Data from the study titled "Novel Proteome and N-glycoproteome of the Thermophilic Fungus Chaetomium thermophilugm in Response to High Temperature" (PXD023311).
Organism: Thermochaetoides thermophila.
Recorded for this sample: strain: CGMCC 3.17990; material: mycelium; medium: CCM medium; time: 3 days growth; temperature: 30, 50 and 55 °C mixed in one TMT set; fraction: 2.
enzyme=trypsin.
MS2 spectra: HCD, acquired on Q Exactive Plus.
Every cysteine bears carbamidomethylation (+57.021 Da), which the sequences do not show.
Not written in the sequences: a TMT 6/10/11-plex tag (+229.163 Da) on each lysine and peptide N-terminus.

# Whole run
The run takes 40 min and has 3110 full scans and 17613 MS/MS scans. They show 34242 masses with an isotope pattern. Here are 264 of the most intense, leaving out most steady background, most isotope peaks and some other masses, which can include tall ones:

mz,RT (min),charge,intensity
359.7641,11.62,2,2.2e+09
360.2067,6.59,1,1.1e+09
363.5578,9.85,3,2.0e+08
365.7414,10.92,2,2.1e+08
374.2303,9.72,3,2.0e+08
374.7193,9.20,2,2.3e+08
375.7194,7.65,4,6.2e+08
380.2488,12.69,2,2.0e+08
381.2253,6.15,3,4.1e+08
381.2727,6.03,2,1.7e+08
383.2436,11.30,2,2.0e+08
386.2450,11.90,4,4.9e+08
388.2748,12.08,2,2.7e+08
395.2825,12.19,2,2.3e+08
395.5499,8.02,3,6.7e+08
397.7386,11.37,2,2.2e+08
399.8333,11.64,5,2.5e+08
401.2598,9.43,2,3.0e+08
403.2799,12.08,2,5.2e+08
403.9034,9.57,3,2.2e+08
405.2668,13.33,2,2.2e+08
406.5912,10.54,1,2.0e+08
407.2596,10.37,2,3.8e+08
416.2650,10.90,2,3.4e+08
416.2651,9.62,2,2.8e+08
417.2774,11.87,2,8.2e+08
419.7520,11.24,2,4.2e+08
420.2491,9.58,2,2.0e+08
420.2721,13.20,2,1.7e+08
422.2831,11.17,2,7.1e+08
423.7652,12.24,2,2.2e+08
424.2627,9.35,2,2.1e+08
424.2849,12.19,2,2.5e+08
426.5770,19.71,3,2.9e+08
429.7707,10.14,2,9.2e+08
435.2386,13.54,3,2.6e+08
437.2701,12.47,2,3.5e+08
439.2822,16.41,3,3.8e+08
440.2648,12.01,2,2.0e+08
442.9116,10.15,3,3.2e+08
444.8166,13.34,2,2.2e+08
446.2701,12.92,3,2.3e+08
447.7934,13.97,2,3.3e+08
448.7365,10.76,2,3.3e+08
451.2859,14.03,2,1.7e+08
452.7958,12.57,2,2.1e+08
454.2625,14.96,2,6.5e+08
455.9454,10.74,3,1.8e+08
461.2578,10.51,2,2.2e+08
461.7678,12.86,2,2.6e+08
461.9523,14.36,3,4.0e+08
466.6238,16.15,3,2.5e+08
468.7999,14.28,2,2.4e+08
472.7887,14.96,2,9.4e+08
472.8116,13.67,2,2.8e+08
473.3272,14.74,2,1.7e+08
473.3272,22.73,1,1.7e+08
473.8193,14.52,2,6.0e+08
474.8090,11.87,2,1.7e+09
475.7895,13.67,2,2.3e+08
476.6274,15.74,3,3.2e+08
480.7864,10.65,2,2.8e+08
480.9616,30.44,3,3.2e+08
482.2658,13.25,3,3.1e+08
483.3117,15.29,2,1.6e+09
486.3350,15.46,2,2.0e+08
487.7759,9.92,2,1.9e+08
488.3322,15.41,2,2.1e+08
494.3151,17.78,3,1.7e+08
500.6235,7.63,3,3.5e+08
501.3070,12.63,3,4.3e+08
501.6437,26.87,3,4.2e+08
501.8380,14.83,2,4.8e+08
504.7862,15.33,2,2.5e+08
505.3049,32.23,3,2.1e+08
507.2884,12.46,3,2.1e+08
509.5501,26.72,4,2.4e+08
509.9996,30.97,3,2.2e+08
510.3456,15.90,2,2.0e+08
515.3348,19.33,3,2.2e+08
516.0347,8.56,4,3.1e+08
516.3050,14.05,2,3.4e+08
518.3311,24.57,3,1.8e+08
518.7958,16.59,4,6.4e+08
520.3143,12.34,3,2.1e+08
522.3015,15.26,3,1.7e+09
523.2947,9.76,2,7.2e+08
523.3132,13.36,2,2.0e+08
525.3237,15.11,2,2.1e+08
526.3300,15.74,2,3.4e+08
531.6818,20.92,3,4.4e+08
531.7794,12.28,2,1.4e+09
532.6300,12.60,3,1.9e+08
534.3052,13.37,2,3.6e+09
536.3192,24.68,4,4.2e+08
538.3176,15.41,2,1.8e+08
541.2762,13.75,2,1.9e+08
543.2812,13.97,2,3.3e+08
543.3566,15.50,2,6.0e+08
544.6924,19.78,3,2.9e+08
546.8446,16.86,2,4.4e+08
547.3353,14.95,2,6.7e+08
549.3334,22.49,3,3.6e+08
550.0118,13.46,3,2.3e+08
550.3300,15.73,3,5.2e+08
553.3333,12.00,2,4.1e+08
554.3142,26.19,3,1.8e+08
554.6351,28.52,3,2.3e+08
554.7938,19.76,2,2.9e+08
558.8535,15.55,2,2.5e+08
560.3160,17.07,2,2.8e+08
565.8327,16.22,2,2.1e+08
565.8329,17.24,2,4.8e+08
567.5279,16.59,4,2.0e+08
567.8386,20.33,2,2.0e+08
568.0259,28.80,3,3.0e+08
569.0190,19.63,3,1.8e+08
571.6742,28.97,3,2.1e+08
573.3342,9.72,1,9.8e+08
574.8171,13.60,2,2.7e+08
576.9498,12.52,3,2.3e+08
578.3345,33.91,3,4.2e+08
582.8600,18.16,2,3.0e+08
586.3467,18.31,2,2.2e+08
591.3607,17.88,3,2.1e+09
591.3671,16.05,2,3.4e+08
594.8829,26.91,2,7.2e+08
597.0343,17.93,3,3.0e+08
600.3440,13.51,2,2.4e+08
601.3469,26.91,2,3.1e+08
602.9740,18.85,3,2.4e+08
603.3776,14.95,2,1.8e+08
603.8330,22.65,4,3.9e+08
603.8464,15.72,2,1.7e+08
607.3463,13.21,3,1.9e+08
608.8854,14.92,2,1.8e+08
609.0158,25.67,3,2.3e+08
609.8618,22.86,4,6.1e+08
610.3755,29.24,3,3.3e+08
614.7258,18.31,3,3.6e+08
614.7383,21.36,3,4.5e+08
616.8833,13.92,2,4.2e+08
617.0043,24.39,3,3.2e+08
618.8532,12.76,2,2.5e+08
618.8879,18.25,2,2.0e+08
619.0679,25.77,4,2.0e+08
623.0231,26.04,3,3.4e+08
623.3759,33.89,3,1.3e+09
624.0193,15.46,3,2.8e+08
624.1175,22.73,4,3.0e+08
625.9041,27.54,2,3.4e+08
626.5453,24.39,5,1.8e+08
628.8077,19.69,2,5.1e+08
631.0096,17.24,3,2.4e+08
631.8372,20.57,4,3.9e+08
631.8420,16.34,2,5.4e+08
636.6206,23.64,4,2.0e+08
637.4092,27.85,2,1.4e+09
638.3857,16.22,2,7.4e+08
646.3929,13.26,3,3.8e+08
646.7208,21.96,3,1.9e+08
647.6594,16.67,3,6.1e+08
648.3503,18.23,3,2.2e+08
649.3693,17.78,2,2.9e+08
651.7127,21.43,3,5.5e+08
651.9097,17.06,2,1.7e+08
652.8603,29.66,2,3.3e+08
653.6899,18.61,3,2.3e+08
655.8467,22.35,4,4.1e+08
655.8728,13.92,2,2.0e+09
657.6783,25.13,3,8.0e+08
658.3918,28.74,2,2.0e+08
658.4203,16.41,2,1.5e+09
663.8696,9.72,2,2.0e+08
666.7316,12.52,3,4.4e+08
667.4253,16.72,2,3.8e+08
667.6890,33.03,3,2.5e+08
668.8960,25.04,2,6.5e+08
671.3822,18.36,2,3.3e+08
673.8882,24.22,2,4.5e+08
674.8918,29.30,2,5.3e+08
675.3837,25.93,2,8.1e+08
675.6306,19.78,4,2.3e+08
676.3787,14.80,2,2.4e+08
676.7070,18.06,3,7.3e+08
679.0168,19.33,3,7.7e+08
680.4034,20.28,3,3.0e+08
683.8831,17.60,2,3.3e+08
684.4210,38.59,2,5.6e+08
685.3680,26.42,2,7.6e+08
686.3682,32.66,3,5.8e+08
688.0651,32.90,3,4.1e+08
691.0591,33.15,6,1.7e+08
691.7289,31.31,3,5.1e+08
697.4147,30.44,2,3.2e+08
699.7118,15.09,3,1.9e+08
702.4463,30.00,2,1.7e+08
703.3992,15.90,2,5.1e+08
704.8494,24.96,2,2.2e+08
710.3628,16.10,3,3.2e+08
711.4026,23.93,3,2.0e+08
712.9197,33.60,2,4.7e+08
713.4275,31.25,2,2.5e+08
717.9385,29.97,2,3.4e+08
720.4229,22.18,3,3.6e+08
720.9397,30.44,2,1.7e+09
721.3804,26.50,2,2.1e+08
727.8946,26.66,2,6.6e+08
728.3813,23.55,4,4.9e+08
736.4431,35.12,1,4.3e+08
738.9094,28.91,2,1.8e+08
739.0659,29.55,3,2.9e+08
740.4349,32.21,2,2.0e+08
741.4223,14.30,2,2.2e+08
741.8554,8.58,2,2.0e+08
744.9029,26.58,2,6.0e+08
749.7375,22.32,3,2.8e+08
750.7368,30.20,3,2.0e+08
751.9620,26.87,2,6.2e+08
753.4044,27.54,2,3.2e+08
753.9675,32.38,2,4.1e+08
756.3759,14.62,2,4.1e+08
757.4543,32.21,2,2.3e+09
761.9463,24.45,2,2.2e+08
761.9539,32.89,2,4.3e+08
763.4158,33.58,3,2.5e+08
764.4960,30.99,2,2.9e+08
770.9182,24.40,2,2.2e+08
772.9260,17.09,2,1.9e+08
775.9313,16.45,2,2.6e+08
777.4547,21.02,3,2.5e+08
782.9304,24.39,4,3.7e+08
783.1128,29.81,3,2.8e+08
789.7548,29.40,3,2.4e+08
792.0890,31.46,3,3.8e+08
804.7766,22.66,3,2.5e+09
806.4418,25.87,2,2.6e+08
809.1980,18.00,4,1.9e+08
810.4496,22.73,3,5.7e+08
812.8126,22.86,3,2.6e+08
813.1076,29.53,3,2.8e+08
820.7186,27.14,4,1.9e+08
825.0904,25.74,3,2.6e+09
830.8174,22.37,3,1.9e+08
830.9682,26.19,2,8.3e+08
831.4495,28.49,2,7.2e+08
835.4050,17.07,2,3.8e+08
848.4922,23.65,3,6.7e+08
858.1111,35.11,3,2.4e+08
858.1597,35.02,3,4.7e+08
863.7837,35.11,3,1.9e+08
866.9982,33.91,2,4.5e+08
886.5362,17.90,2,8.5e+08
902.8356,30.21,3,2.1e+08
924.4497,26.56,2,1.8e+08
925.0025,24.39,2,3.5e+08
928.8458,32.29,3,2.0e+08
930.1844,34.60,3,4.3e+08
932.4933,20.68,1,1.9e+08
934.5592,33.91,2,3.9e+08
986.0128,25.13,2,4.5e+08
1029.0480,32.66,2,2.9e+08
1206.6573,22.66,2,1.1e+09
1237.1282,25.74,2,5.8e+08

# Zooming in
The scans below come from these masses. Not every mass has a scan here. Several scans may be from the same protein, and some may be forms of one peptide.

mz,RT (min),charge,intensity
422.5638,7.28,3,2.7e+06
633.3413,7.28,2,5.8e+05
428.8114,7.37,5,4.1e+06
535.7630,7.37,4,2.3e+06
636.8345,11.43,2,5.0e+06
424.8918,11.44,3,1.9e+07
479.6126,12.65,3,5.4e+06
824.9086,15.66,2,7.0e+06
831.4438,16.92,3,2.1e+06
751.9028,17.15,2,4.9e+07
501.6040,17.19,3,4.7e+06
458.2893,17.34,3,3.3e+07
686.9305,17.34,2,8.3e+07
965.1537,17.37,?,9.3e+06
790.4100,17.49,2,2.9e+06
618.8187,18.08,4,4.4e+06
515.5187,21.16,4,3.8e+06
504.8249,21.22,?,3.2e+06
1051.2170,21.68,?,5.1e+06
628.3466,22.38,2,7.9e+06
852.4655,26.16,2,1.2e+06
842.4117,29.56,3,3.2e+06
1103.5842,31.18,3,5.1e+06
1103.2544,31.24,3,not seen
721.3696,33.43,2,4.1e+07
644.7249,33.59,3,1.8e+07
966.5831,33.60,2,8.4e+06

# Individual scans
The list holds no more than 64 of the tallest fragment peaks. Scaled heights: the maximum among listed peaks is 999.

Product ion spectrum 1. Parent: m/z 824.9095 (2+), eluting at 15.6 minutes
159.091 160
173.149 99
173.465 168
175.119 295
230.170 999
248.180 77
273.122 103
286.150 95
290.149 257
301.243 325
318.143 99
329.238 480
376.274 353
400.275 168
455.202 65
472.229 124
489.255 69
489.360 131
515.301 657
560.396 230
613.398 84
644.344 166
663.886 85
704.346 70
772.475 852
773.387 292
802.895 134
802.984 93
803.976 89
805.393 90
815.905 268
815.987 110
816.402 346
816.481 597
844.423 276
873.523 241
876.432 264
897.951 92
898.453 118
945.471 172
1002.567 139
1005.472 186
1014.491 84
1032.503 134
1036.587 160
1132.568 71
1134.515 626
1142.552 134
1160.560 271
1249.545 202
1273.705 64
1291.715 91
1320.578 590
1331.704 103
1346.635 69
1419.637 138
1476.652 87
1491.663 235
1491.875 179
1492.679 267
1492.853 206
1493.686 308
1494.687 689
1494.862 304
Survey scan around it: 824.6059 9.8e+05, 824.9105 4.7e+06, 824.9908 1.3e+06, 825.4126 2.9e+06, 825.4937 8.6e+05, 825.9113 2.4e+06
Matched peaks: 175.119 (y1); 489.255 (y3); 704.346 (y5); 805.393 (y6); 876.432 (y7); 1005.472 (y8); 1134.515 (y9); 1249.545 (y10); 1320.578 (y11); 329.238 (b1); 400.275 (b2); 515.301 (b3); 644.344 (b4); 773.387 (b5); 844.423 (b6); 945.471 (b7); 1032.503 (b8); 1160.560 (b9); 1346.635 (b10); 286.150 (y2-17); 472.229 (y3-17); 1014.491 (b8-18); 1142.552 (b9-18); 301.243 (a1); 1132.568 (a9); 815.905 (p-18^2); 816.402 (p-17^2); 159.091 (imm(W)); 230.170 (whole tag)
Peptide: VADEEATSQWQR (99%)

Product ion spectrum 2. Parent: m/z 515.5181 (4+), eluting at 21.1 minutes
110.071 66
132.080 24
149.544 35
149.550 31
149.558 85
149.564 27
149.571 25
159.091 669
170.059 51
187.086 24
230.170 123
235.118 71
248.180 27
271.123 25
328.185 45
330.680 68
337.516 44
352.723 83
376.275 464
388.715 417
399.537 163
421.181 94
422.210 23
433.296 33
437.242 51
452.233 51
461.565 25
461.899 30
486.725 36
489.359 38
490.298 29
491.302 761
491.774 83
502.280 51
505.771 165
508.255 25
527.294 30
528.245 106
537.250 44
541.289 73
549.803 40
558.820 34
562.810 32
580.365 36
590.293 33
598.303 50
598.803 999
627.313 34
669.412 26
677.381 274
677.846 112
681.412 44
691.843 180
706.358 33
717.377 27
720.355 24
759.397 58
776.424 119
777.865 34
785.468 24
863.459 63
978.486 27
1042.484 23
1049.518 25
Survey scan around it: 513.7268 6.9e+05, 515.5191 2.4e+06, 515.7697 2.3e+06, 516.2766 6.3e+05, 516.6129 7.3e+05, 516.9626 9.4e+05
Matched peaks: 376.275 (y1); 491.302 (y2); 677.381 (y3); 863.459 (y4); 978.486 (y5); 1049.518 (y6); 776.424 (b4); 388.715 (b4^2); 437.242 (b5^2); 505.771 (b6^2); 337.516 (b6^3); 541.289 (b7^2); 598.803 (b8^2); 399.537 (b8^3); 691.843 (b9^2); 461.565 (b9^3); 330.680 (y3-17^2); 759.397 (b4-17); 590.293 (b8-17^2); 235.118 (internal PH); 421.181 (internal DPHA); 110.071 (imm(H)); 159.091 (imm(W)); 230.170 (whole tag); 461.899 (b9^3 13C)
Peptide: QFRDPHADWWDK (99%)

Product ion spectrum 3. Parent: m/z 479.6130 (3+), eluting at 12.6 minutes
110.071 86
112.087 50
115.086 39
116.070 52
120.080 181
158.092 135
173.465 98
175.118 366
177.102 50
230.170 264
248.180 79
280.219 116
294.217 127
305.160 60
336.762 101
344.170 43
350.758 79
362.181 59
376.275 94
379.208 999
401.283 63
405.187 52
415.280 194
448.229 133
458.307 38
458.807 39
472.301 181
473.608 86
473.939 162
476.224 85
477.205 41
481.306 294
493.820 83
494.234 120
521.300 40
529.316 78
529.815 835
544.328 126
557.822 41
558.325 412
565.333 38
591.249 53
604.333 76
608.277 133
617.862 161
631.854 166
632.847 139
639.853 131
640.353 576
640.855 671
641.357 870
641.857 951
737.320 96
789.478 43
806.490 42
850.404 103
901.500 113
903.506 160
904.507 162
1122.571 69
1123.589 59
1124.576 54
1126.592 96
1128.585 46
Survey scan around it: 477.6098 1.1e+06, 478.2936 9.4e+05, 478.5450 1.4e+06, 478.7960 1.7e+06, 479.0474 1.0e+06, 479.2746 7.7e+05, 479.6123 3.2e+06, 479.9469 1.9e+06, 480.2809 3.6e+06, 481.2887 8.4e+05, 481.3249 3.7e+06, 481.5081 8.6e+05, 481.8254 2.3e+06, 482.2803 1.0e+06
Matched peaks: 175.118 (y1); 379.208 (y3); 494.234 (y4); 608.277 (y5); 737.320 (y6); 850.404 (y7); 294.217 (b1^2); 350.758 (b2^2); 415.280 (b3^2); 472.301 (b4^2); 529.815 (b5^2); 558.325 (b6^2); 631.854 (b7^2); 158.092 (y1-17); 305.160 (y2-17); 362.181 (y3-17); 476.224 (y4-18); 477.205 (y4-17); 591.249 (y5-17); 521.300 (b5-17^2); 473.608 (p-18^3); 473.939 (p-17^3); 112.087 (imm(R-17)); 120.080 (imm(F)); 230.170 (whole tag)
Peptide: KIENN(deam)GFR (99%)

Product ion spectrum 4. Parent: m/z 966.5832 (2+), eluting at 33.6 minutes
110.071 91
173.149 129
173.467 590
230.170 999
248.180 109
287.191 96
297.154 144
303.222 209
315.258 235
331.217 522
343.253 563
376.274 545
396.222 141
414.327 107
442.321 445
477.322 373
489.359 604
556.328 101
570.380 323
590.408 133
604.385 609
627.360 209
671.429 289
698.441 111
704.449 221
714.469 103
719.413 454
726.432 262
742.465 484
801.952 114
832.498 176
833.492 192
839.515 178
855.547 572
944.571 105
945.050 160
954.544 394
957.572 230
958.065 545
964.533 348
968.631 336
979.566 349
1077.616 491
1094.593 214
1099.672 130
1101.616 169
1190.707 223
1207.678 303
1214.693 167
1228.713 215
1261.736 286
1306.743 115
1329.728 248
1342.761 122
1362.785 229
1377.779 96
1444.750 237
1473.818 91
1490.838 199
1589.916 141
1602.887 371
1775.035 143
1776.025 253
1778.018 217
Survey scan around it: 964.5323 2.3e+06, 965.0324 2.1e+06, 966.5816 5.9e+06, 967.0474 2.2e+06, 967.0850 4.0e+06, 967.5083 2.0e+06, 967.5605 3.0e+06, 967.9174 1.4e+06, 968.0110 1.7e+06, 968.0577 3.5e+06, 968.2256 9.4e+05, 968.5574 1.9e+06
Matched peaks: 376.274 (y1); 477.322 (y2); 590.408 (y3); 704.449 (y4); 833.492 (y5); 964.533 (y6); 1077.616 (y7); 1190.707 (y8); 1261.736 (y9); 1362.785 (y10); 1490.838 (y11); 1589.916 (y12); 343.253 (b1); 442.321 (b2); 570.380 (b3); 671.429 (b4); 742.465 (b5); 855.547 (b6); 968.631 (b7); 1099.672 (b8); 1228.713 (b9); 1342.761 (b10); 1473.818 (y11-17); 315.258 (a1); 414.327 (a2); 714.469 (a5); 957.572 (p-18^2); 958.065 (p-17^2); 230.170 (whole tag)
Peptide: LVQTAILMENITK (99%)

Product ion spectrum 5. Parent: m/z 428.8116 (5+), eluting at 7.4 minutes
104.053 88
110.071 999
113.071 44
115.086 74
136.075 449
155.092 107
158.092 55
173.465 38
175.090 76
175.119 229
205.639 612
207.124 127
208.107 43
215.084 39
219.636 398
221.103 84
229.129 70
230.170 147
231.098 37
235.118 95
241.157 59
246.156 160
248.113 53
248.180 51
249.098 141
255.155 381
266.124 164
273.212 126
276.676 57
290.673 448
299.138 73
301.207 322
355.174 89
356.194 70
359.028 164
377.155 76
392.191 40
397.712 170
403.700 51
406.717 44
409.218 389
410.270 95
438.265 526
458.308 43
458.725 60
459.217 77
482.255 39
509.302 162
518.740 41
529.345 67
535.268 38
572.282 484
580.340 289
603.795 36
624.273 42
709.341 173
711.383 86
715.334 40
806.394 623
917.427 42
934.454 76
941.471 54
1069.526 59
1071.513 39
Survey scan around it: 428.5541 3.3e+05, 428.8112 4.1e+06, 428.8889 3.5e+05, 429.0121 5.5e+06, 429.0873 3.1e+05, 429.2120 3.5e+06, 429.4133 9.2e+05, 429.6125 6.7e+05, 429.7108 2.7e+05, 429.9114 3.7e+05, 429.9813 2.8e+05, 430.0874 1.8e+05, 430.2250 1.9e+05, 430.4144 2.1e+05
Matched peaks: 175.119 (y1); 246.156 (y2); 409.218 (y3); 572.282 (y4); 709.341 (y5); 355.174 (y5^2); 806.394 (y6); 403.700 (y6^2); 934.454 (y7); 1071.513 (y8); 715.334 (y11^2); 301.207 (b1); 438.265 (b2); 219.636 (b2^2); 509.302 (b3); 255.155 (b3^2); 580.340 (b4); 290.673 (b4^2); 711.383 (b5); 356.194 (b5^2); 406.717 (b6^2); 941.471 (b7); 1069.526 (b8); 535.268 (b8^2); 603.795 (b9^2); 158.092 (y1-17); 229.129 (y2-17); 392.191 (y3-17); 917.427 (y7-17); 459.217 (y7-17^2); 397.712 (b6-18^2); 273.212 (a1); 410.270 (a2); 207.124 (internal PH-28); 231.098 (internal TE); 235.118 (internal PH); 266.124 (internal QH); 104.053 (imm(M)); 110.071 (imm(H)); 136.075 (imm(Y)); 230.170 (whole tag)
Peptide: AHAAMTEQHQPHYYAR (99%)

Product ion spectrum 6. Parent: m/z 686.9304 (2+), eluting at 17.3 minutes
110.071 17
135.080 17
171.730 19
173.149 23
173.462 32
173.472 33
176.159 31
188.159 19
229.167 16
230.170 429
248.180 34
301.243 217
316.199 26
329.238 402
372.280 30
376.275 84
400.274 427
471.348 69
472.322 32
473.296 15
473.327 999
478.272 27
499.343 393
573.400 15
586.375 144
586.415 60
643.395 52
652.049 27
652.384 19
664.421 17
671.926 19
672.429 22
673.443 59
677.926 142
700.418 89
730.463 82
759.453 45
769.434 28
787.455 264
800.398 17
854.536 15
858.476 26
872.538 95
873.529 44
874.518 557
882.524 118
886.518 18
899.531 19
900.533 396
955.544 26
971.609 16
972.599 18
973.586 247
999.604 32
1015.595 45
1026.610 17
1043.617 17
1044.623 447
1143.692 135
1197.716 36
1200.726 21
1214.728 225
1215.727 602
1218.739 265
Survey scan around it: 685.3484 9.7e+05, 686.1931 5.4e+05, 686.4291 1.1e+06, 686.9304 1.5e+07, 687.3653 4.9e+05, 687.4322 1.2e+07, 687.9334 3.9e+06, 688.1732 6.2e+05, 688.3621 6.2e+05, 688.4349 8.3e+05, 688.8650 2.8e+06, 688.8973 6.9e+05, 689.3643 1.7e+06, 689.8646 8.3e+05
Matched peaks: 376.275 (y1); 473.327 (y2); 586.415 (y3); 673.443 (y4); 730.463 (y5); 874.518 (y7); 973.586 (y8); 1044.623 (y9); 329.238 (b1); 400.274 (b2); 499.343 (b3); 586.375 (b4); 643.395 (b5); 700.418 (b6); 787.455 (b7); 900.533 (b8); 1026.610 (y9-18); 769.434 (b7-18); 882.524 (b8-18); 301.243 (a1); 372.280 (a2); 471.348 (a3); 759.453 (a7); 872.538 (a8); 677.926 (p-18^2); 230.170 (whole tag)
Peptide: VAVSGGSLPK (99%)

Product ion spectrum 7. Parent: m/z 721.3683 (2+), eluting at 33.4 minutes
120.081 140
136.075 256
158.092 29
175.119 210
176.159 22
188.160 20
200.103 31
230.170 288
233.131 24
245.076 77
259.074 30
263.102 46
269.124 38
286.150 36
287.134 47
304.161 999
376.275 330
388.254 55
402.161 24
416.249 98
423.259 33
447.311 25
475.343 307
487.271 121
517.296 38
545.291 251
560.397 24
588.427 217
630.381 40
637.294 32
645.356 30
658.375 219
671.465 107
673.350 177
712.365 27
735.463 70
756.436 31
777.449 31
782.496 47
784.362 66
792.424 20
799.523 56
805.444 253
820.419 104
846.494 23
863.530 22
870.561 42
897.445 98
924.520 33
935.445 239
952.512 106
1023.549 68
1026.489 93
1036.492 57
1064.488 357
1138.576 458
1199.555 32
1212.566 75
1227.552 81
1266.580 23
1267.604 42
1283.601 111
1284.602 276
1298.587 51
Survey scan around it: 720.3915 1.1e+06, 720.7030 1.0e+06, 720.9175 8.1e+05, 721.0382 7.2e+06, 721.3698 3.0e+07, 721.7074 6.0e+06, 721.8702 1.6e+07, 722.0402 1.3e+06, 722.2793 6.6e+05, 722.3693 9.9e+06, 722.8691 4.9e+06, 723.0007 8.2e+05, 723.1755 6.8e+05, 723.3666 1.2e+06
Matched peaks: 175.119 (y1); 304.161 (y2); 637.294 (y5); 784.362 (y6); 897.445 (y7); 1026.489 (y8); 416.249 (b1); 545.291 (b2); 658.375 (b3); 805.444 (b4); 952.512 (b5); 1023.549 (b6); 1138.576 (b7); 158.092 (y1-17); 286.150 (y2-18); 287.134 (y2-17); 402.161 (y3-17); 388.254 (a1); 517.296 (a2); 630.381 (a3); 777.449 (a4); 924.520 (a5); 712.365 (p-18^2); 245.076 (internal DE); 120.081 (imm(F)); 230.170 (whole tag)
Peptide: WEIFFADER (99%)

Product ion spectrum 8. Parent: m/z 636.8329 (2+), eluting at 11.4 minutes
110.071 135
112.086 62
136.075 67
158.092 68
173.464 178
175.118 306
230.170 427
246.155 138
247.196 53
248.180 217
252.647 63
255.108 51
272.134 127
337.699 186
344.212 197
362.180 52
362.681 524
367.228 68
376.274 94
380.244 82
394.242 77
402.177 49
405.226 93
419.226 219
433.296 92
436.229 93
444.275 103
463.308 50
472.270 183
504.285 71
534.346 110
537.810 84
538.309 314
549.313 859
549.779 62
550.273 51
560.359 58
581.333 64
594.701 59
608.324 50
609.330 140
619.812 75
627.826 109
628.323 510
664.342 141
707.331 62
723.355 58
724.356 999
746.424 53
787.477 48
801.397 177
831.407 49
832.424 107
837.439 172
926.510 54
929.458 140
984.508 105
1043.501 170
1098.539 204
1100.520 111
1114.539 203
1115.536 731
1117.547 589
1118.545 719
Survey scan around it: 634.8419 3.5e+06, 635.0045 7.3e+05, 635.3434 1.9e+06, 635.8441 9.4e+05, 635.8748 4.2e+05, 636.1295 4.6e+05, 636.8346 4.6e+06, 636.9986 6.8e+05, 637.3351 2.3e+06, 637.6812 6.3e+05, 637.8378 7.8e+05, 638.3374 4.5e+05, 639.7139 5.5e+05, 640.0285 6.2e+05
Matched peaks: 175.118 (y1); 436.229 (y3); 549.313 (y4); 664.342 (y5); 801.397 (y6); 929.458 (y7); 344.212 (b1); 472.270 (b2); 609.330 (b3); 724.356 (b4); 362.681 (b4^2); 837.439 (b5); 419.226 (b5^2); 984.508 (b6); 549.779 (b7^2); 158.092 (y1-17); 272.134 (y2-17); 707.331 (b4-17); 444.275 (a2); 581.333 (a3); 627.826 (p-18^2); 628.323 (p-17^2); 110.071 (imm(H)); 112.086 (imm(R-17)); 230.170 (whole tag)
Peptide: NQHDIFNR (99%)

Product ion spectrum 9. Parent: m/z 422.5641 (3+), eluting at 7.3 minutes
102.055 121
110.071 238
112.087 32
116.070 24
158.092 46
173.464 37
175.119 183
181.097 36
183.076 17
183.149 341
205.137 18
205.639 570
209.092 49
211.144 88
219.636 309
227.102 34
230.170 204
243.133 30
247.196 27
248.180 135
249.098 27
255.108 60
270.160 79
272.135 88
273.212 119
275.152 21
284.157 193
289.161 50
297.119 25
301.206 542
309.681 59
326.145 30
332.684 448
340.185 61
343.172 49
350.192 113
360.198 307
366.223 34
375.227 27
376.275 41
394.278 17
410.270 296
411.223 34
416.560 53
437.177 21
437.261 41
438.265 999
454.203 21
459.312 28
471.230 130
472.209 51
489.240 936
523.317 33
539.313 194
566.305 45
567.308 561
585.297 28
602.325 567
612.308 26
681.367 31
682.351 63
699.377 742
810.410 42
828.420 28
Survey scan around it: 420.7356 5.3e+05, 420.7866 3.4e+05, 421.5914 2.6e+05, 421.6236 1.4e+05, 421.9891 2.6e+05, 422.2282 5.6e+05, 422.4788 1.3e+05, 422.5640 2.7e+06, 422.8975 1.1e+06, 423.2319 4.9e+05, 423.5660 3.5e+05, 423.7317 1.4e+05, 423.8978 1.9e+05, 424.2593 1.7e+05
Matched peaks: 175.119 (y1); 289.161 (y2); 360.198 (y3); 489.240 (y4); 602.325 (y5); 699.377 (y6); 350.192 (y6^2); 828.420 (y7); 301.206 (b1); 438.265 (b2); 219.636 (b2^2); 567.308 (b3); 284.157 (b3^2); 332.684 (b4^2); 158.092 (y1-17); 272.135 (y2-17); 343.172 (y3-17); 471.230 (y4-18); 472.209 (y4-17); 585.297 (y5-17); 681.367 (y6-18); 682.351 (y6-17); 810.410 (y7-18); 275.152 (b3-18^2); 273.212 (a1); 410.270 (a2); 539.313 (a3); 416.560 (p-18^3); 183.149 (internal PI-28); 209.092 (internal EP-18); 211.144 (internal PI); 227.102 (internal EP); 243.133 (internal IE); 340.185 (internal EPI); 411.223 (internal PIEA); 102.055 (imm(E)); 110.071 (imm(H)); 112.087 (imm(R-17)); 230.170 (whole tag)
Peptide: AHEPIEANR (99%)

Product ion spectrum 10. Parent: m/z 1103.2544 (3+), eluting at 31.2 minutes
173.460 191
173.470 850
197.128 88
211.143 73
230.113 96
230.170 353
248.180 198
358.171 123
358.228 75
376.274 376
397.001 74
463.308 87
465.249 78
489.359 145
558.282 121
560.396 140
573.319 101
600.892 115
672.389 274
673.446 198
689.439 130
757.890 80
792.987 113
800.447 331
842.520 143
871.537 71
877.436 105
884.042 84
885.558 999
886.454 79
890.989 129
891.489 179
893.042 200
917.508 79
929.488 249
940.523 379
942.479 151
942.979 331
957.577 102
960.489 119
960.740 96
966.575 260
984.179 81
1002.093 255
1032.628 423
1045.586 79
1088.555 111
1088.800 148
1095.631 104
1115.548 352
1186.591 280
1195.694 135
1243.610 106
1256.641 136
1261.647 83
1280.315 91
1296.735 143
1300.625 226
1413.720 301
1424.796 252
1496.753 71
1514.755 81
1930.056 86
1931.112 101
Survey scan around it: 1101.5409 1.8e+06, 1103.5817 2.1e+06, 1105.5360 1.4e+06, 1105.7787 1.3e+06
Matched peaks: 376.274 (y1); 489.359 (y2); 560.396 (y3); 689.439 (y4); 885.558 (y6); 1032.628 (y7); 1195.694 (y8); 1296.735 (y9); 1424.796 (y11); 984.179 (y26^3); 358.228 (b1); 573.319 (b3); 672.389 (b4); 800.447 (b5); 929.488 (b6); 1115.548 (b8); 1186.591 (b9); 1243.610 (b10); 1300.625 (b11); 1413.720 (b12); 1514.755 (b13); 1496.753 (b13-18); 197.128 (internal PV); 230.113 (internal TQ); 358.171 (internal TQQ); 230.170 (whole tag)
Peptide: QTNVQEGEAGGITQQIGATYFPVEAIK (99%)

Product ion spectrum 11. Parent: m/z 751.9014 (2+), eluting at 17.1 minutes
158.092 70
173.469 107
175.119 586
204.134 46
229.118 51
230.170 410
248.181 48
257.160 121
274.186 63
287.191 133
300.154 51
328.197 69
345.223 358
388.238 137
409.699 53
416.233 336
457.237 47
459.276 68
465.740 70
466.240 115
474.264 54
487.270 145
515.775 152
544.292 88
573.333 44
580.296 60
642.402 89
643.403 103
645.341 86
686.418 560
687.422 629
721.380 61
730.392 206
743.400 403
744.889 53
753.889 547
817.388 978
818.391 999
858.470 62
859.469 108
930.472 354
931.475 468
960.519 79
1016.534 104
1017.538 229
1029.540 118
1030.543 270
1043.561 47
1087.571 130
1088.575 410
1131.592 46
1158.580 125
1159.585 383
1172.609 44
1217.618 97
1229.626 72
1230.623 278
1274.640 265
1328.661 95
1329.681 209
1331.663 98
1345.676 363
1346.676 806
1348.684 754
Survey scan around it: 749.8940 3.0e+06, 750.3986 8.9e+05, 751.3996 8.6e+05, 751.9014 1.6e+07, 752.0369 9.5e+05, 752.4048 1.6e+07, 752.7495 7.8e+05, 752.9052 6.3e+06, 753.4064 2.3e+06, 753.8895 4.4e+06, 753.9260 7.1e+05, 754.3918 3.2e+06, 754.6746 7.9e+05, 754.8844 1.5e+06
Matched peaks: 175.119 (y1); 274.186 (y2); 345.223 (y3); 474.264 (y4); 573.333 (y5); 686.418 (y6); 858.470 (y8); 1016.534 (y10); 1087.571 (y11); 287.191 (b1); 416.233 (b2); 487.270 (b3); 544.292 (b4); 645.341 (b5); 817.388 (b7); 930.472 (b8); 1029.540 (b9); 1158.580 (b10); 1229.626 (b11); 158.092 (y1-17); 257.160 (y2-17); 328.197 (y3-17); 457.237 (y4-17); 388.238 (a2); 459.276 (a3); 300.154 (internal VEA); 230.170 (whole tag); 818.391 (b7 13C)
Peptide: GEAGTGDIVEAVR (99%)

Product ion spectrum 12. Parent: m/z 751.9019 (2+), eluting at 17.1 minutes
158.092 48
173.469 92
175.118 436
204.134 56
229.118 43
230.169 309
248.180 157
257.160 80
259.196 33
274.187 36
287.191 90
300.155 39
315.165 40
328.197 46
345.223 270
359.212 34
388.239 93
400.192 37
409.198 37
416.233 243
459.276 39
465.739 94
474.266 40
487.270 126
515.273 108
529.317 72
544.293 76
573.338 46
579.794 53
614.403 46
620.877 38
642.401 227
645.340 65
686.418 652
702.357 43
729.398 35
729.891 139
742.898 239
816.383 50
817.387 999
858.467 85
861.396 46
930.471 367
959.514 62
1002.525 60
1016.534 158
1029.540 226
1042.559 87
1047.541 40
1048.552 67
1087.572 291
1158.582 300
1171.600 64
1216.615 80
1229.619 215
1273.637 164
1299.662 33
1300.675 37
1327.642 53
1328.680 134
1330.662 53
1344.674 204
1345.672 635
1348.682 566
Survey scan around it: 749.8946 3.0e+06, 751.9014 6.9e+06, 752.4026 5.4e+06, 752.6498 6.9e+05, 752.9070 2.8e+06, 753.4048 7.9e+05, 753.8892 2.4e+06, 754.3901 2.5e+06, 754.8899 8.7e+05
Same precursor as scan 11 and at about the same time. Shared peaks include scan 11's y2, y3, y4, y5, y6, y8, y10 and y11.
Matched peaks: 175.118 (y1); 274.187 (y2); 345.223 (y3); 474.266 (y4); 573.338 (y5); 686.418 (y6); 858.467 (y8); 959.514 (y9); 1016.534 (y10); 1087.572 (y11); 1216.615 (y12); 287.191 (b1); 416.233 (b2); 487.270 (b3); 544.293 (b4); 645.340 (b5); 702.357 (b6); 817.387 (b7); 930.471 (b8); 1029.540 (b9); 1158.582 (b10); 1229.619 (b11); 1328.680 (b12); 158.092 (y1-17); 257.160 (y2-17); 328.197 (y3-17); 259.196 (a1); 388.239 (a2); 459.276 (a3); 742.898 (p-18^2); 229.118 (internal DI); 300.155 (internal VEA); 230.169 (whole tag)
Peptide: GEAGTGDIVEAVR (99%)

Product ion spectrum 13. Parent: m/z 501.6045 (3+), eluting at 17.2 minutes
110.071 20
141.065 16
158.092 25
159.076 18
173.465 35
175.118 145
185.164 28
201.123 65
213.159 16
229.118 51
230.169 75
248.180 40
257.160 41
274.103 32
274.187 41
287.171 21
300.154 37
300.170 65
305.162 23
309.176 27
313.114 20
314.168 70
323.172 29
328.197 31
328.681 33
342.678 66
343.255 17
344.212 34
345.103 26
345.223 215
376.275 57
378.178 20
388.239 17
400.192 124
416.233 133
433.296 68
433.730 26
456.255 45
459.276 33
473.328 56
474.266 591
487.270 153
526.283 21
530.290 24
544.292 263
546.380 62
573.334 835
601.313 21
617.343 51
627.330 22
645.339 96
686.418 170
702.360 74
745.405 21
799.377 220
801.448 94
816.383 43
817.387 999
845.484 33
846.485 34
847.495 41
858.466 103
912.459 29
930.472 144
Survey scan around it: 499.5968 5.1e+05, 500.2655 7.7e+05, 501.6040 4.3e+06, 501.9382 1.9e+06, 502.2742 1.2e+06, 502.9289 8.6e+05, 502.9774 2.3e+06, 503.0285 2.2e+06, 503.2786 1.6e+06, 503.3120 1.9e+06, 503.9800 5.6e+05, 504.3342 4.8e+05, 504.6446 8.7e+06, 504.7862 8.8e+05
Same neutral mass as scan 12, at another charge and at about the same time. Shared peaks include scan 12's b8, y1, y2, y3, y4, y5, y6 and y8.
Matched peaks: 175.118 (y1); 274.187 (y2); 345.223 (y3); 474.266 (y4); 573.334 (y5); 287.171 (y5^2); 686.418 (y6); 801.448 (y7); 858.466 (y8); 416.233 (b2); 487.270 (b3); 544.292 (b4); 645.339 (b5); 702.360 (b6); 817.387 (b7); 930.472 (b8); 158.092 (y1-17); 257.160 (y2-17); 328.197 (y3-17); 456.255 (y4-18); 526.283 (b4-18); 627.330 (b5-18); 799.377 (b7-18); 912.459 (b8-18); 388.239 (a2); 459.276 (a3); 617.343 (a5); 141.065 (internal GT-18); 159.076 (internal GT); 185.164 (internal IV-28); 201.123 (internal DI-28); 213.159 (internal IV); 229.118 (internal DI); 274.103 (internal TGD); 300.154 (internal VEA); 230.169 (whole tag)
Peptide: GEAGTGDIVEAVR (99%)

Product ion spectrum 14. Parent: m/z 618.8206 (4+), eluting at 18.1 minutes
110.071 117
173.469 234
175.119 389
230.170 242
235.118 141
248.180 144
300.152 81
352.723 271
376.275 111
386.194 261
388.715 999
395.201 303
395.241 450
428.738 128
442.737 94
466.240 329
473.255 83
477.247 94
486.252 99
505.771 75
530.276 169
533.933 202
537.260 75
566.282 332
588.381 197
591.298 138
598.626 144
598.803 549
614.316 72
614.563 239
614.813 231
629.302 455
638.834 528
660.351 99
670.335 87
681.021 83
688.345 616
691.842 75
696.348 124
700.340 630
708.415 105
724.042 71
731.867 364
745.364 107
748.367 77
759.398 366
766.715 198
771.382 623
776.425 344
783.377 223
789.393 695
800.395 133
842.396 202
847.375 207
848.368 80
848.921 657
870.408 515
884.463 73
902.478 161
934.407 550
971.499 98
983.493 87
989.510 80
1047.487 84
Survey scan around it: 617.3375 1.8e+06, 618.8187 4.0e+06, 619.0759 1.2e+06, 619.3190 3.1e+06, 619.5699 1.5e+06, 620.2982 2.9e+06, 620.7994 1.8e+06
Relative to scan 2, this peptide measures about 413.21 Da heavier. The peaks in common include that scan's b4, b4^2, b6^2, b8^2 and b9^2.
Matched peaks: 175.119 (y1); 395.241 (y4^2); 638.834 (y7^2); 696.348 (y8^2); 731.867 (y9^2); 800.395 (y10^2); 533.933 (y10^3); 848.921 (y11^2); 566.282 (y11^3); 776.425 (b4); 388.715 (b4^2); 505.771 (b6^2); 598.803 (b8^2); 691.842 (b9^2); 842.396 (b11^2); 681.021 (b12^3); 766.715 (b14^3); 759.398 (b4-17); 614.316 (p-18^4); 614.563 (p-17^4); 235.118 (internal PH); 110.071 (imm(H)); 230.170 (whole tag); 614.813 (p-17^4 13C)
Peptide: QFRDPHADWWDKQER (99%)

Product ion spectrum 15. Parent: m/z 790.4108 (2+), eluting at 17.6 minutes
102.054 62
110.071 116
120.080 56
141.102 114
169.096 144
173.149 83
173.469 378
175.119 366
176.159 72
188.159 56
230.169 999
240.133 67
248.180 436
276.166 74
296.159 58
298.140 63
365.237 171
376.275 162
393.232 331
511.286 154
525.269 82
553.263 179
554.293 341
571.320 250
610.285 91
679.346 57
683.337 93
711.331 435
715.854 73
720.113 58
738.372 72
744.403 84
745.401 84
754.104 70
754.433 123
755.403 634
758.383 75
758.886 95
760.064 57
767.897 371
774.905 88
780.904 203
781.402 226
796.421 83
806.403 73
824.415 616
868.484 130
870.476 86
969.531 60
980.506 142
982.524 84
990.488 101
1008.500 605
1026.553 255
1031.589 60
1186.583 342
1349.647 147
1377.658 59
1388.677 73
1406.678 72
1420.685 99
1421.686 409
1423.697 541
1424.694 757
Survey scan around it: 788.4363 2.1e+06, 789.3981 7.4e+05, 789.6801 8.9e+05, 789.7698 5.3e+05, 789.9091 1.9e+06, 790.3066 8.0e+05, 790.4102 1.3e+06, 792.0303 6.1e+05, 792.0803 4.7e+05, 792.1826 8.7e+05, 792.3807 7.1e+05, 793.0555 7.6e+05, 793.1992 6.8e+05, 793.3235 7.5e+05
Matched peaks: 175.119 (y1); 276.166 (y2); 571.320 (y5); 755.403 (y7); 868.484 (y8); 969.531 (y9); 1026.553 (y10); 1186.583 (y11); 393.232 (b1); 553.263 (b2); 610.285 (b3); 711.331 (b4); 824.415 (b5); 1008.500 (b7); 554.293 (y5-17); 738.372 (y7-17); 806.403 (b5-18); 990.488 (b7-18); 365.237 (a1); 525.269 (a2); 683.337 (a4); 796.421 (a5); 980.506 (a7); 780.904 (p-18^2); 781.402 (p-17^2); 296.159 (internal PPT); 230.169 (whole tag)
Peptide: YCGTLPSPPTTR as its M+1 isotope (99%)

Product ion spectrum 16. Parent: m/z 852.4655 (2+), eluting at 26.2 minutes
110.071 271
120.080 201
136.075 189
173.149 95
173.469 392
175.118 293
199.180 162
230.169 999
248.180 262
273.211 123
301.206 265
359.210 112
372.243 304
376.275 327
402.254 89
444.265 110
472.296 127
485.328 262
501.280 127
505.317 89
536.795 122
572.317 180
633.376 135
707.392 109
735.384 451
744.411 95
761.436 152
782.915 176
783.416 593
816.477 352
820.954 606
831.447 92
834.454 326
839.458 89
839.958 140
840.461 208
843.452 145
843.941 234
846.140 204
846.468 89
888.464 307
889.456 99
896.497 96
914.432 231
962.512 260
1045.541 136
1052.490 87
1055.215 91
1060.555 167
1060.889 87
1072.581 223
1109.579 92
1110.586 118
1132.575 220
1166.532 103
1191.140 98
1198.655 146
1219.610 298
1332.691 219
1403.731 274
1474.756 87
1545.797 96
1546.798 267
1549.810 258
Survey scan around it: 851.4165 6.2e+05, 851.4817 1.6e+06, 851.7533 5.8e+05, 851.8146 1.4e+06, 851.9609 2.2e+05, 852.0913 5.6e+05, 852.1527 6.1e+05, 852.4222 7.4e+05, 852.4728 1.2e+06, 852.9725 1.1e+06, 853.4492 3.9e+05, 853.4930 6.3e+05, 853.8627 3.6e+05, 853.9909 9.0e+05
Matched peaks: 175.118 (y1); 816.477 (y8); 1045.541 (y11); 1132.575 (y12); 1219.610 (y13); 1332.691 (y14); 1403.731 (y15); 301.206 (b1); 372.243 (b2); 485.328 (b3); 888.464 (b8); 1072.581 (b10); 273.211 (a1); 230.169 (whole tag)
Peptide: AALSSGGDLAIAAMAR (99%)
Further peaks fit a co-eluting peptide: VDGAYVQFLTNHGNLEENM(ox)R [z=3] - 444.265 (b2); 735.384 (b5); 834.454 (b6); 962.512 (b7); 1109.579 (b8)

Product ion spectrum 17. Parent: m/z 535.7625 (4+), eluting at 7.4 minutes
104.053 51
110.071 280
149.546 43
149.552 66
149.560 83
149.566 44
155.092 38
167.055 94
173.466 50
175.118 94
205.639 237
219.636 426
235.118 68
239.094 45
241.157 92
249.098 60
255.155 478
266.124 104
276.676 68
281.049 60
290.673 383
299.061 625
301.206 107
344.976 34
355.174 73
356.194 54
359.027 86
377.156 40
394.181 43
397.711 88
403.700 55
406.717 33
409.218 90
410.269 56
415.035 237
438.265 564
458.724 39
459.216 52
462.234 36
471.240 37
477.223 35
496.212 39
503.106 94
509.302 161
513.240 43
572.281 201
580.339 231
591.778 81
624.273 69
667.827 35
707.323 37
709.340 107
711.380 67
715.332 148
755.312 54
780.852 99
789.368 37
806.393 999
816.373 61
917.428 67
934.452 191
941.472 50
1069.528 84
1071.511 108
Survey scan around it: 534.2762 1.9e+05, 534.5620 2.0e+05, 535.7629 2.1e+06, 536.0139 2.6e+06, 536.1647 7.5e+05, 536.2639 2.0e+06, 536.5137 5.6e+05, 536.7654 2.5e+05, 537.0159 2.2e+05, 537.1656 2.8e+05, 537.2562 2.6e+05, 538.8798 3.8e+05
Same neutral mass as scan 5, in a different charge state and at about the same time. The peaks in common include scan 5's y4, y5, y5^2, y6, y6^2, y7, y8 and y11^2.
Matched peaks: 175.118 (y1); 409.218 (y3); 572.281 (y4); 709.340 (y5); 355.174 (y5^2); 806.393 (y6); 403.700 (y6^2); 934.452 (y7); 1071.511 (y8); 715.332 (y11^2); 477.223 (y11^3); 780.852 (y12^2); 816.373 (y13^2); 301.206 (b1); 438.265 (b2); 219.636 (b2^2); 509.302 (b3); 255.155 (b3^2); 580.339 (b4); 290.673 (b4^2); 711.380 (b5); 356.194 (b5^2); 406.717 (b6^2); 941.472 (b7); 471.240 (b7^2); 1069.528 (b8); 667.827 (b10^2); 789.368 (y6-17); 917.428 (y7-17); 459.216 (y7-17^2); 591.778 (y9-17^2); 397.711 (b6-18^2); 462.234 (b7-18^2); 410.269 (a2); 235.118 (internal PH); 266.124 (internal QH); 394.181 (internal QHQ); 496.212 (internal TEQH); 104.053 (imm(M)); 110.071 (imm(H))
Peptide: AHAAMTEQHQPHYYAR (99%)

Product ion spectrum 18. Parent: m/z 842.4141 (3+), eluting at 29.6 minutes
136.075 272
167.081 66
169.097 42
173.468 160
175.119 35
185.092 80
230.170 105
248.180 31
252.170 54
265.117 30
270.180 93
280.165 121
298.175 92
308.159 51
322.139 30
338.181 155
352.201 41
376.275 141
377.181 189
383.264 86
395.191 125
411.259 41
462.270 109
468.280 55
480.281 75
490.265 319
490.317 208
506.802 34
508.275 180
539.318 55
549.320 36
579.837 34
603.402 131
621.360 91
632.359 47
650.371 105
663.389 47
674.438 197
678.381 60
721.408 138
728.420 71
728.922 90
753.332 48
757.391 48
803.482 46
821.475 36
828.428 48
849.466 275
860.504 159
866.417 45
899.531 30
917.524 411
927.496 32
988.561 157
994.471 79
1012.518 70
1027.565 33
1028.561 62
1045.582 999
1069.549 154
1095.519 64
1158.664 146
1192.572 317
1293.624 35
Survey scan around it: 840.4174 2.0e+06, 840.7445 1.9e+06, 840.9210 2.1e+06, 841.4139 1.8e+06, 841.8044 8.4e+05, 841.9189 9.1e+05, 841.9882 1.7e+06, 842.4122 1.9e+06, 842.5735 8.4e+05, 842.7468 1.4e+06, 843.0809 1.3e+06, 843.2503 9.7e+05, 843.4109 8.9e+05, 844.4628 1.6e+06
Matched peaks: 175.119 (y1); 338.181 (y2); 753.332 (y5); 866.417 (y6); 994.471 (y8); 1095.519 (y9); 1192.572 (y10); 1293.624 (y11); 549.320 (b3); 650.371 (b4); 721.408 (b5); 849.466 (b6); 1069.549 (b8); 632.359 (b4-18); 821.475 (a6); 322.139 (internal GYT); 136.075 (imm(Y)); 230.170 (whole tag)
Peptide: FATTAQYGYTPTGALNWDYR (99%)

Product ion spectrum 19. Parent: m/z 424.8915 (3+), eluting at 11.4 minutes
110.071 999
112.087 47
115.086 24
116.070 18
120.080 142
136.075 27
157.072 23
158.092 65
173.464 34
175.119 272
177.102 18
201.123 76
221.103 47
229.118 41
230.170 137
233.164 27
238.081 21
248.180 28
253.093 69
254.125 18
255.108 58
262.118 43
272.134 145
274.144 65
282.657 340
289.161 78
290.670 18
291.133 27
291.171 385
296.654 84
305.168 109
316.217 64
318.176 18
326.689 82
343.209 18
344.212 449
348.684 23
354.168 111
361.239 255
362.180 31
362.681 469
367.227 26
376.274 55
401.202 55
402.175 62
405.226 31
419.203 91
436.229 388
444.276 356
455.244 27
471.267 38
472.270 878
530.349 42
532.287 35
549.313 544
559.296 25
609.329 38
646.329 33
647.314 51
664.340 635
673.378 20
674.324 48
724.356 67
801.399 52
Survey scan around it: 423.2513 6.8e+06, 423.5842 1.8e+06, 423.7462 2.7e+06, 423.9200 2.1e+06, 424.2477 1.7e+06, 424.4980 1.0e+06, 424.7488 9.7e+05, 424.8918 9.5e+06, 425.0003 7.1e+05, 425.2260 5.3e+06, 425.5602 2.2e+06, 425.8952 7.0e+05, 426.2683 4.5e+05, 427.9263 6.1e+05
The same neutral mass as scan 8, in a different charge state and at about the same time. The peaks in common include scan 8's b3, b4, b4^2, y1, y3, y4, y5 and y6.
Matched peaks: 175.119 (y1); 289.161 (y2); 436.229 (y3); 549.313 (y4); 664.340 (y5); 801.399 (y6); 401.202 (y6^2); 344.212 (b1); 472.270 (b2); 609.329 (b3); 305.168 (b3^2); 724.356 (b4); 362.681 (b4^2); 158.092 (y1-17); 272.134 (y2-17); 419.203 (y3-17); 532.287 (y4-17); 646.329 (y5-18); 647.314 (y5-17); 455.244 (b2-17); 296.654 (b3-17^2); 354.168 (b4-17^2); 316.217 (a1); 444.276 (a2); 201.123 (internal DI-28); 229.118 (internal DI); 253.093 (internal HD); 262.118 (internal FN); 110.071 (imm(H)); 112.087 (imm(R-17)); 120.080 (imm(F)); 230.170 (whole tag)
Peptide: NQHDIFNR (99%)

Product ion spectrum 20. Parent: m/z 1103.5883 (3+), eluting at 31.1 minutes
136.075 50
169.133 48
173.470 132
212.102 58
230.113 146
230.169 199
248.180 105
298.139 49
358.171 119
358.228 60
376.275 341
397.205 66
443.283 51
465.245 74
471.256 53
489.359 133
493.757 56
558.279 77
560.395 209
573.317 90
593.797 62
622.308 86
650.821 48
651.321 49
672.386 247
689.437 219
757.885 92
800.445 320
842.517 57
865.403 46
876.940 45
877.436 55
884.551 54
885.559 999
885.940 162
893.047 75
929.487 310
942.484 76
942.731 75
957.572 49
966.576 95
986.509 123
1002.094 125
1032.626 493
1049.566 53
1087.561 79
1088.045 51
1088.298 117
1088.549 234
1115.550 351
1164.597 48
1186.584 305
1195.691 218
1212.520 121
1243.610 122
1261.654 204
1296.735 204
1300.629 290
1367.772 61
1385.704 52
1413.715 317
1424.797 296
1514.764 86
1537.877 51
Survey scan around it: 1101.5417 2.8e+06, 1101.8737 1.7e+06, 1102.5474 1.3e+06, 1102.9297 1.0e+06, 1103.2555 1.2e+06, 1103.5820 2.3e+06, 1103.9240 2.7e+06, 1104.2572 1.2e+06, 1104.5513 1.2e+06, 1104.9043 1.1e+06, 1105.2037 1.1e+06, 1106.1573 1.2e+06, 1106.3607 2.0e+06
Matched peaks: 376.275 (y1); 489.359 (y2); 560.395 (y3); 689.437 (y4); 885.559 (y6); 443.283 (y6^2); 1032.626 (y7); 1195.691 (y8); 1296.735 (y9); 1367.772 (y10); 1424.797 (y11); 1537.877 (y12); 358.228 (b1); 573.317 (b3); 672.386 (b4); 800.445 (b5); 929.487 (b6); 986.509 (b7); 1115.550 (b8); 1186.584 (b9); 1243.610 (b10); 1300.629 (b11); 1413.715 (b12); 1514.764 (b13); 1087.561 (a8); 212.102 (internal TQ-18); 230.113 (internal TQ); 358.171 (internal TQQ); 397.205 (internal PVEA); 471.256 (internal ITQQ); 136.075 (imm(Y)); 230.169 (whole tag)
Peptide: QTNVQEGEAGGITQQIGATYFPVEAIK as its M+1 isotope (99%)

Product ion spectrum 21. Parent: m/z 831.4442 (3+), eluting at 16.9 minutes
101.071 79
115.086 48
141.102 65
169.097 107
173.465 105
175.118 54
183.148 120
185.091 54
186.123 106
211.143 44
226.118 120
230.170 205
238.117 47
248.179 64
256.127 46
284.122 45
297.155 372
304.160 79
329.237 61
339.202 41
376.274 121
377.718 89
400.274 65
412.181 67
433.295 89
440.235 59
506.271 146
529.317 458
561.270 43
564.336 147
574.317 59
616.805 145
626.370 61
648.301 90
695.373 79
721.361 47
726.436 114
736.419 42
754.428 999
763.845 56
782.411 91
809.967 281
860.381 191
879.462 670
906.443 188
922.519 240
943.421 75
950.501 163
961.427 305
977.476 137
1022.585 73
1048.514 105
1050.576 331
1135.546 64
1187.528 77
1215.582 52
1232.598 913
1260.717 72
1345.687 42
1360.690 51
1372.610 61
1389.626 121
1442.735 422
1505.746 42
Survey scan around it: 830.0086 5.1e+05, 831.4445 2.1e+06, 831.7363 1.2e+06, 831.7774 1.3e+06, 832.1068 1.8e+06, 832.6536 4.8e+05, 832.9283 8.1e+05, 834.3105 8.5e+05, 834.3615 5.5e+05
Matched peaks: 175.118 (y1); 506.271 (y4); 721.361 (y6); 906.443 (y8); 977.476 (y9); 1048.514 (y10); 1135.546 (y11); 1232.598 (y12); 616.805 (y12^2); 1345.687 (y13); 1442.735 (y14); 329.237 (b1); 400.274 (b2); 529.317 (b3); 626.370 (b4); 754.428 (b5); 922.519 (b7); 1050.576 (b8); 1260.717 (b10); 1215.582 (y12-17); 736.419 (b5-18); 726.436 (a5); 1022.585 (a8); 141.102 (internal PA-28); 169.097 (internal PA); 183.148 (internal PL-28); 185.091 (internal PS); 211.143 (internal PL); 226.118 (internal PQ); 238.117 (internal PSA-18); 256.127 (internal PSA); 297.155 (internal QPA); 339.202 (internal QPL); 101.071 (imm(Q)); 230.170 (whole tag)
Peptide: VAEPQPAQPLPSAAGQSQPYAR (90%)

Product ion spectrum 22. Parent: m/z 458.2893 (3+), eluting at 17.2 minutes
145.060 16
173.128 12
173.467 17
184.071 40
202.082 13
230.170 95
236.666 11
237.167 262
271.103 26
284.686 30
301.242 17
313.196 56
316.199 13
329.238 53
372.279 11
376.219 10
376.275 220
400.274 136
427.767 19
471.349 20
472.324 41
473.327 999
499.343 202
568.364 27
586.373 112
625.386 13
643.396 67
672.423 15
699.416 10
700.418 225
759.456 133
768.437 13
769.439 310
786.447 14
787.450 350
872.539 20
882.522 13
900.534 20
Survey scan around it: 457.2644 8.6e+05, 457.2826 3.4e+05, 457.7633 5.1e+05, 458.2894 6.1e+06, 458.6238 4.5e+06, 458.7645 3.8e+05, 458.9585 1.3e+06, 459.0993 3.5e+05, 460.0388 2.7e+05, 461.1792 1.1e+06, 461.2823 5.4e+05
Same neutral mass as scan 6, at another charge and at about the same time. The peaks in common include scan 6's b3, b4, b5, b6, b7, b8, y1 and y2.
Matched peaks: 376.275 (y1); 473.327 (y2); 237.167 (y2^2); 329.238 (b1); 400.274 (b2); 499.343 (b3); 586.373 (b4); 643.396 (b5); 700.418 (b6); 787.450 (b7); 900.534 (b8); 568.364 (b4-18); 625.386 (b5-18); 769.439 (b7-18); 882.522 (b8-18); 301.242 (a1); 372.279 (a2); 471.349 (a3); 672.423 (a6); 759.456 (a7); 872.539 (a8); 145.060 (internal SG); 184.071 (internal SGG-18); 202.082 (internal SGG); 230.170 (whole tag)
Peptide: VAVSGGSLPK (99%)

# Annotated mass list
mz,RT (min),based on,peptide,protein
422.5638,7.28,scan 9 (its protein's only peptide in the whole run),AHEPIEANR,Ribonuclease P protein subunit (G0S4J2) (rests on one peptide)
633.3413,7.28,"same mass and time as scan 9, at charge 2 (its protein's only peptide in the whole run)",AHEPIEANR,Ribonuclease P protein subunit (G0S4J2) (rests on one peptide)
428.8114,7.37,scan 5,AHAAMTEQHQPHYYAR,CCR4-Not complex 3'-5'-exoribonuclease subunit Ccr4 (G0SH31)
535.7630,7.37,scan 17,AHAAMTEQHQPHYYAR,CCR4-Not complex 3'-5'-exoribonuclease subunit Ccr4 (G0SH31)
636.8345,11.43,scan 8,NQHDIFNR,CCR4-Not complex 3'-5'-exoribonuclease subunit Ccr4 (G0SH31)
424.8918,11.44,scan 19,NQHDIFNR,CCR4-Not complex 3'-5'-exoribonuclease subunit Ccr4 (G0SH31)
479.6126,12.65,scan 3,KIENN(deam)GFR,CTHT_0029840
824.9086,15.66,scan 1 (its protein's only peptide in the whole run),VADEEATSQWQR,Nitrate reductase [NADPH] (G0S2S8) (rests on one peptide)
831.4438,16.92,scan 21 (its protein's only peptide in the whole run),VAEPQPAQPLPSAAGQSQPYAR,SANT domain-containing protein (G0S219) (rests on one peptide)
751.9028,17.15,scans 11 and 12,GEAGTGDIVEAVR,pyridoxal 5'-phosphate synthase (glutamine hydrolyzing) (G0S7V9)
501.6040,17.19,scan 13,GEAGTGDIVEAVR,pyridoxal 5'-phosphate synthase (glutamine hydrolyzing) (G0S7V9)
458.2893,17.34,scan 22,VAVSGGSLPK,6-phosphogluconolactonase (G0S5Y8)
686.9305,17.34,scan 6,VAVSGGSLPK,6-phosphogluconolactonase (G0S5Y8)
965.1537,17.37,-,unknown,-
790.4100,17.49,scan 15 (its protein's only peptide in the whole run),YCGTLPSPPTTR as its M+1 isotope,Nitrate reductase [NADPH] (G0S2S8) (rests on one peptide)
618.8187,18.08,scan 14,QFRDPHADWWDKQER,NADH dehydrogenase (Ubiquinone)-like protein (G0RXU4)
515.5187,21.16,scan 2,QFRDPHADWWDK,NADH dehydrogenase (Ubiquinone)-like protein (G0RXU4)
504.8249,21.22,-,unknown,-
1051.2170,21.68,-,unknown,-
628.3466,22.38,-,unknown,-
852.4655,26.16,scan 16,AALSSGGDLAIAAMAR,pyridoxal 5'-phosphate synthase (glutamine hydrolyzing) (G0S7V9)
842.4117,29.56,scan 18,FATTAQYGYTPTGALNWDYR,CCR4-Not complex 3'-5'-exoribonuclease subunit Ccr4 (G0SH31)
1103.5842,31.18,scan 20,QTNVQEGEAGGITQQIGATYFPVEAIK as its M+1 isotope,CTHT_0029840
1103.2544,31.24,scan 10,QTNVQEGEAGGITQQIGATYFPVEAIK,CTHT_0029840
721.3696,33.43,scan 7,WEIFFADER,6-phosphogluconolactonase (G0S5Y8)
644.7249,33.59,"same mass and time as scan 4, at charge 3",LVQTAILMENITK,CCR4-Not complex 3'-5'-exoribonuclease subunit Ccr4 (G0SH31)
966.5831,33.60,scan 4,LVQTAILMENITK,CCR4-Not complex 3'-5'-exoribonuclease subunit Ccr4 (G0SH31)

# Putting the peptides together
- Scans 1 and 15: 2 peptides of Nitrate reductase [NADPH] (CTHT_0018340, G0S2S8, Chaetomium thermophilum). These scans cover residues 427-438 and 559-570 of its 682 residues.
- Scans 2 and 14: 2 peptides of NADH dehydrogenase (Ubiquinone)-like protein (CTHT_0000410, G0RXU4, Chaetomium thermophilum). These scans cover residues 76-90 of its 821 residues.
- Scans 3, 10 and 20: 2 peptides of Eukaryotic translation initiation factor 5B (CTHT_0029840, G0S8G9, Chaetomium thermophilum). These scans cover residues 545-571 and 658-665 of its 1116 residues.
- Scans 4, 5, 8, 17, 18 and 19: 4 peptides of CCR4-Not complex 3'-5'-exoribonuclease subunit Ccr4 (CTHT_0068500, G0SH31, Chaetomium thermophilum). These scans cover residues 223-238, 444-463, 557-564 and 604-616 of its 839 residues.
- Scans 6, 7 and 22: 2 peptides of 6-phosphogluconolactonase (CTHT_0025400, G0S5Y8, Chaetomium thermophilum). These scans cover residues 40-49 and 71-79 of its 261 residues.
- Scans 11, 12, 13 and 16: 2 peptides of pyridoxal 5'-phosphate synthase (glutamine hydrolyzing) (CTHT_0037170, G0S7V9, Chaetomium thermophilum). These scans cover residues 160-172 and 186-201 of its 312 residues.